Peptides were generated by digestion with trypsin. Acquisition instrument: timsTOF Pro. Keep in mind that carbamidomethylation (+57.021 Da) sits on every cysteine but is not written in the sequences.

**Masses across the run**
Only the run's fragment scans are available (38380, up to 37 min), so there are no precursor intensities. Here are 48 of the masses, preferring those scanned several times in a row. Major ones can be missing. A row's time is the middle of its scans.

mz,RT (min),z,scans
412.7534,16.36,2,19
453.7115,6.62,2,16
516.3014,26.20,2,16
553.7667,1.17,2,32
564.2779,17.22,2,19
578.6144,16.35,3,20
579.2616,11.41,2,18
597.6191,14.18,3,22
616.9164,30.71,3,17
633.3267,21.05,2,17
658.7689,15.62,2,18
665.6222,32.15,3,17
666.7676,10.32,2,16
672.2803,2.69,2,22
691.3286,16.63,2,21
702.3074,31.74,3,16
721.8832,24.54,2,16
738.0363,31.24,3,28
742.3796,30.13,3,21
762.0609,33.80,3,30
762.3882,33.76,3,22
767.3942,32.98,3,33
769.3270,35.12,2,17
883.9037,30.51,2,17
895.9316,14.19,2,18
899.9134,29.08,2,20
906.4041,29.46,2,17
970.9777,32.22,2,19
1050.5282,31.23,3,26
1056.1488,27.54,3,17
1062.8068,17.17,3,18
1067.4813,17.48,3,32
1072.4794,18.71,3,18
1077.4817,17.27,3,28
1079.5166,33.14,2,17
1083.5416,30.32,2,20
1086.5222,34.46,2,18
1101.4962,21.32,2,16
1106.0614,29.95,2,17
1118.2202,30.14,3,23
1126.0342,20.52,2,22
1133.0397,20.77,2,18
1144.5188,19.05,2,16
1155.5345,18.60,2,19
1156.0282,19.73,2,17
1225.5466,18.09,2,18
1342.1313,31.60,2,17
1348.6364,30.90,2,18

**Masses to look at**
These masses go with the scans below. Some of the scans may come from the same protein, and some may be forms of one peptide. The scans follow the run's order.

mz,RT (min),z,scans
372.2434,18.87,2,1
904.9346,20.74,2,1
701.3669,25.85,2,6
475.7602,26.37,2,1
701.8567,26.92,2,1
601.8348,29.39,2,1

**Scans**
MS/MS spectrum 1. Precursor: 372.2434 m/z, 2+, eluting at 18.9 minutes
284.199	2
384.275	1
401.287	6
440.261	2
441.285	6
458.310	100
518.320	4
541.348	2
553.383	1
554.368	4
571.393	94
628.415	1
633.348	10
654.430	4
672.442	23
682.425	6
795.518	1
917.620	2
Best candidate: ATIGLIR, good
Labelled peaks: 284.20: int IGL; 401.29: y(3); 441.29: y(4)-NH3; 458.31: y(4); 554.37: y(5)-NH3; 571.39: y(5); 654.43: y(6)-H2O; 672.44: y(6)

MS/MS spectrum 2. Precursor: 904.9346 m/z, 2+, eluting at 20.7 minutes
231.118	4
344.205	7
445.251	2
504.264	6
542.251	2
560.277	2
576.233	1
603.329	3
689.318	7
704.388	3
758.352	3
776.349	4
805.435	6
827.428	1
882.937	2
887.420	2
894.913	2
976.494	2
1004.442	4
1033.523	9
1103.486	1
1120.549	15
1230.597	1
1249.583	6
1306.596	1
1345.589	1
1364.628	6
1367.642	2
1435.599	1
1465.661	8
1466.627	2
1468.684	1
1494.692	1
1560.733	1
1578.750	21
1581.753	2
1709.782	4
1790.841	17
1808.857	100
Best candidate: SKSEQESGNGRDVLM(+15.99)R, tentative
Labelled peaks: 542.25: b(5)-H2O; 560.28: b(5); 689.32: b(6); 776.35: b(7); 805.44: y(6); 976.49: y(8); 1004.44: b(10); 1033.52: y(9); 1120.55: y(10); 1249.58: y(11); 1808.86: parent

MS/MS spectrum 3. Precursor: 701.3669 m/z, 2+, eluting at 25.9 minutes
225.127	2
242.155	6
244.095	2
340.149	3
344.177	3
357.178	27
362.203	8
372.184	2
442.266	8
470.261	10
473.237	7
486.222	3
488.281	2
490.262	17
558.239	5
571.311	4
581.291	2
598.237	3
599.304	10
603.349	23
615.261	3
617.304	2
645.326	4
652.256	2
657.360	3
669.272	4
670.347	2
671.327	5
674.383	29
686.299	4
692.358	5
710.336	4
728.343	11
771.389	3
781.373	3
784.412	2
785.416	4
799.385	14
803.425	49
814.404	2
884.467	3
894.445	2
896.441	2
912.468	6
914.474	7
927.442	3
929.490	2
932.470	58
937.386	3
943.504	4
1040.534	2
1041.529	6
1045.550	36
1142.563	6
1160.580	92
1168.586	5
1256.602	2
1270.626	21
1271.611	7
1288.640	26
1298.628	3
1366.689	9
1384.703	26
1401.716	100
Best candidate: LQDLEEALQQSK, firm
Labelled peaks: 244.10: int QD; 340.15: b(3)-NH3; 357.18: b(3); 362.20: y(3); 442.27: a(4); 470.26: b(4); 473.24: y(4)-NH3; 486.22: int QDLE; 490.26: y(4); 571.31: a(5); 581.29: b(5)-H2O; 599.30: b(5); 603.35: y(5); 657.36: y(6)-NH3; 674.38: y(6); 692.36: parent-H2O++; 710.34: b(6)-H2O; 728.34: b(6); 771.39: a(7); 781.37: b(7)-H2O; 785.42: y(7)-H2O; 799.39: b(7); 803.43: y(7); 884.47: a(8); 912.47: b(8); 932.47: y(8); 1040.53: b(9); 1045.55: y(9); 1142.56: y(10)-H2O; 1160.58: y(10); 1168.59: b(10); 1270.63: y(11)-H2O; 1271.61: y(11)-NH3; 1288.64: y(11); 1401.72: parent

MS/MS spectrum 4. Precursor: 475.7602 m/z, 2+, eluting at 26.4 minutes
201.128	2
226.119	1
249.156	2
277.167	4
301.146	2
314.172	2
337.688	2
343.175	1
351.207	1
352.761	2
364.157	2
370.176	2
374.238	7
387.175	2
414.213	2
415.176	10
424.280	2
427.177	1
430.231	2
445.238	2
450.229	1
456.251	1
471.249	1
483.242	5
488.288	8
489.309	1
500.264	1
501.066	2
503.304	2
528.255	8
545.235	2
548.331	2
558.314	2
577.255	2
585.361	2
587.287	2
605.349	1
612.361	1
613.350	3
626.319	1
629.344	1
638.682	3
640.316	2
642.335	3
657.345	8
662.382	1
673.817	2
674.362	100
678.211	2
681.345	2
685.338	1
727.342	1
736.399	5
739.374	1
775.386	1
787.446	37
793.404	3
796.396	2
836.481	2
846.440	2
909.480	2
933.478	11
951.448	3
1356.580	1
Best candidate: YLWNNIK, fair
Labelled peaks: 249.16: a(2); 337.69: y(5)++; 374.24: y(3); 414.21: int LWN; 471.25: y(4)-NH3; 488.29: y(4); 528.26: int LWNN; 657.35: y(5)-NH3; 674.36: y(5); 787.45: y(6)

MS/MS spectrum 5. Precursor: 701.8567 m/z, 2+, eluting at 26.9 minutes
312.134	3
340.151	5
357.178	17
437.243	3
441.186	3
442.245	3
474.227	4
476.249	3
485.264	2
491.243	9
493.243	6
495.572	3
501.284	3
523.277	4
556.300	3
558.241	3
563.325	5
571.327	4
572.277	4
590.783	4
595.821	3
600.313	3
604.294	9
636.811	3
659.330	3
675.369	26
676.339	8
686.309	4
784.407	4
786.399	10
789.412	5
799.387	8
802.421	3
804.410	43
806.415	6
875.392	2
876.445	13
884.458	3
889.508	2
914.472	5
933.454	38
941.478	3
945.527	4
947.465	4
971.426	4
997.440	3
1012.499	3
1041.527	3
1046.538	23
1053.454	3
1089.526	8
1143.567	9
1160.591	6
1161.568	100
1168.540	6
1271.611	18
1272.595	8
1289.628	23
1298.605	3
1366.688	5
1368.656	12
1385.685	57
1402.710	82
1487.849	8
Against scan 3, this peptide measures about 0.98 Da heavier. Shared peaks include scan 3's b(3) and b(7). Shifted by that mass: scan 3's y(4) to 491.24, y(6) to 675.37, y(7) to 804.41, y(8) to 933.45, y(9) to 1046.54.
Best candidate: LQDLEEALQQ(+0.98)SK, tentative or LQDLEEALQ(+0.98)QSK, speculative
Positional isomers that this scan does not fully resolve.
Labelled peaks (best match): 340.15: b(3)-NH3; 357.18: b(3); 491.24: y(4); 572.28: y(10)-H2O++; 675.37: y(6); 786.40: y(7)-H2O; 799.39: b(7); 804.41: y(7); 933.45: y(8); 1046.54: y(9); 1161.57: y(10); 1271.61: y(11)-H2O; 1272.60: y(11)-NH3; 1289.63: y(11); 1402.71: parent

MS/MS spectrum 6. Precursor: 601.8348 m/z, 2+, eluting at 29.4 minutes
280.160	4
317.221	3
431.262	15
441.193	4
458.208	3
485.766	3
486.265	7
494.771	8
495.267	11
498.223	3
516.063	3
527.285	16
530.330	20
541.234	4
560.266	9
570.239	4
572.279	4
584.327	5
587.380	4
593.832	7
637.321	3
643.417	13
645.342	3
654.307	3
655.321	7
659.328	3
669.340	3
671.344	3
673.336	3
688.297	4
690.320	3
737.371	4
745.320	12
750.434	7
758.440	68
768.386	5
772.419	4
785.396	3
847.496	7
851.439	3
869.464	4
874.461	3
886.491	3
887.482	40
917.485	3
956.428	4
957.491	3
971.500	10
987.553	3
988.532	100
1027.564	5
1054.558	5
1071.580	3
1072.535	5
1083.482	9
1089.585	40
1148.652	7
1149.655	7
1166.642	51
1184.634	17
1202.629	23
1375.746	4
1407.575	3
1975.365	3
Best candidate: LTTEDLVNLGK, firm
Labelled peaks: 317.22: y(3); 431.26: y(4); 485.77: y(9)-H2O++; 486.27: y(9)-NH3++; 494.77: y(9)++; 530.33: y(5); 560.27: b(5); 643.42: y(6); 655.32: b(6)-H2O; 673.34: b(6); 758.44: y(7); 772.42: b(7); 869.46: y(8)-H2O; 887.48: y(8); 971.50: y(9)-NH3; 988.53: y(9); 1071.58: y(10)-H2O; 1072.54: y(10)-NH3; 1089.59: y(10)

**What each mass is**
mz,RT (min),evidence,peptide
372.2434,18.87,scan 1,ATIGLIR
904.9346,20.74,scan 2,SKSEQESGNGRDVLM(+15.99)R (uncertain)
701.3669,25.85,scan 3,LQDLEEALQQSK
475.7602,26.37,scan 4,YLWNNIK (uncertain)
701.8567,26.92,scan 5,LQDLEEALQQ(+0.98)SK (site uncertain)
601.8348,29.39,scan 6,LTTEDLVNLGK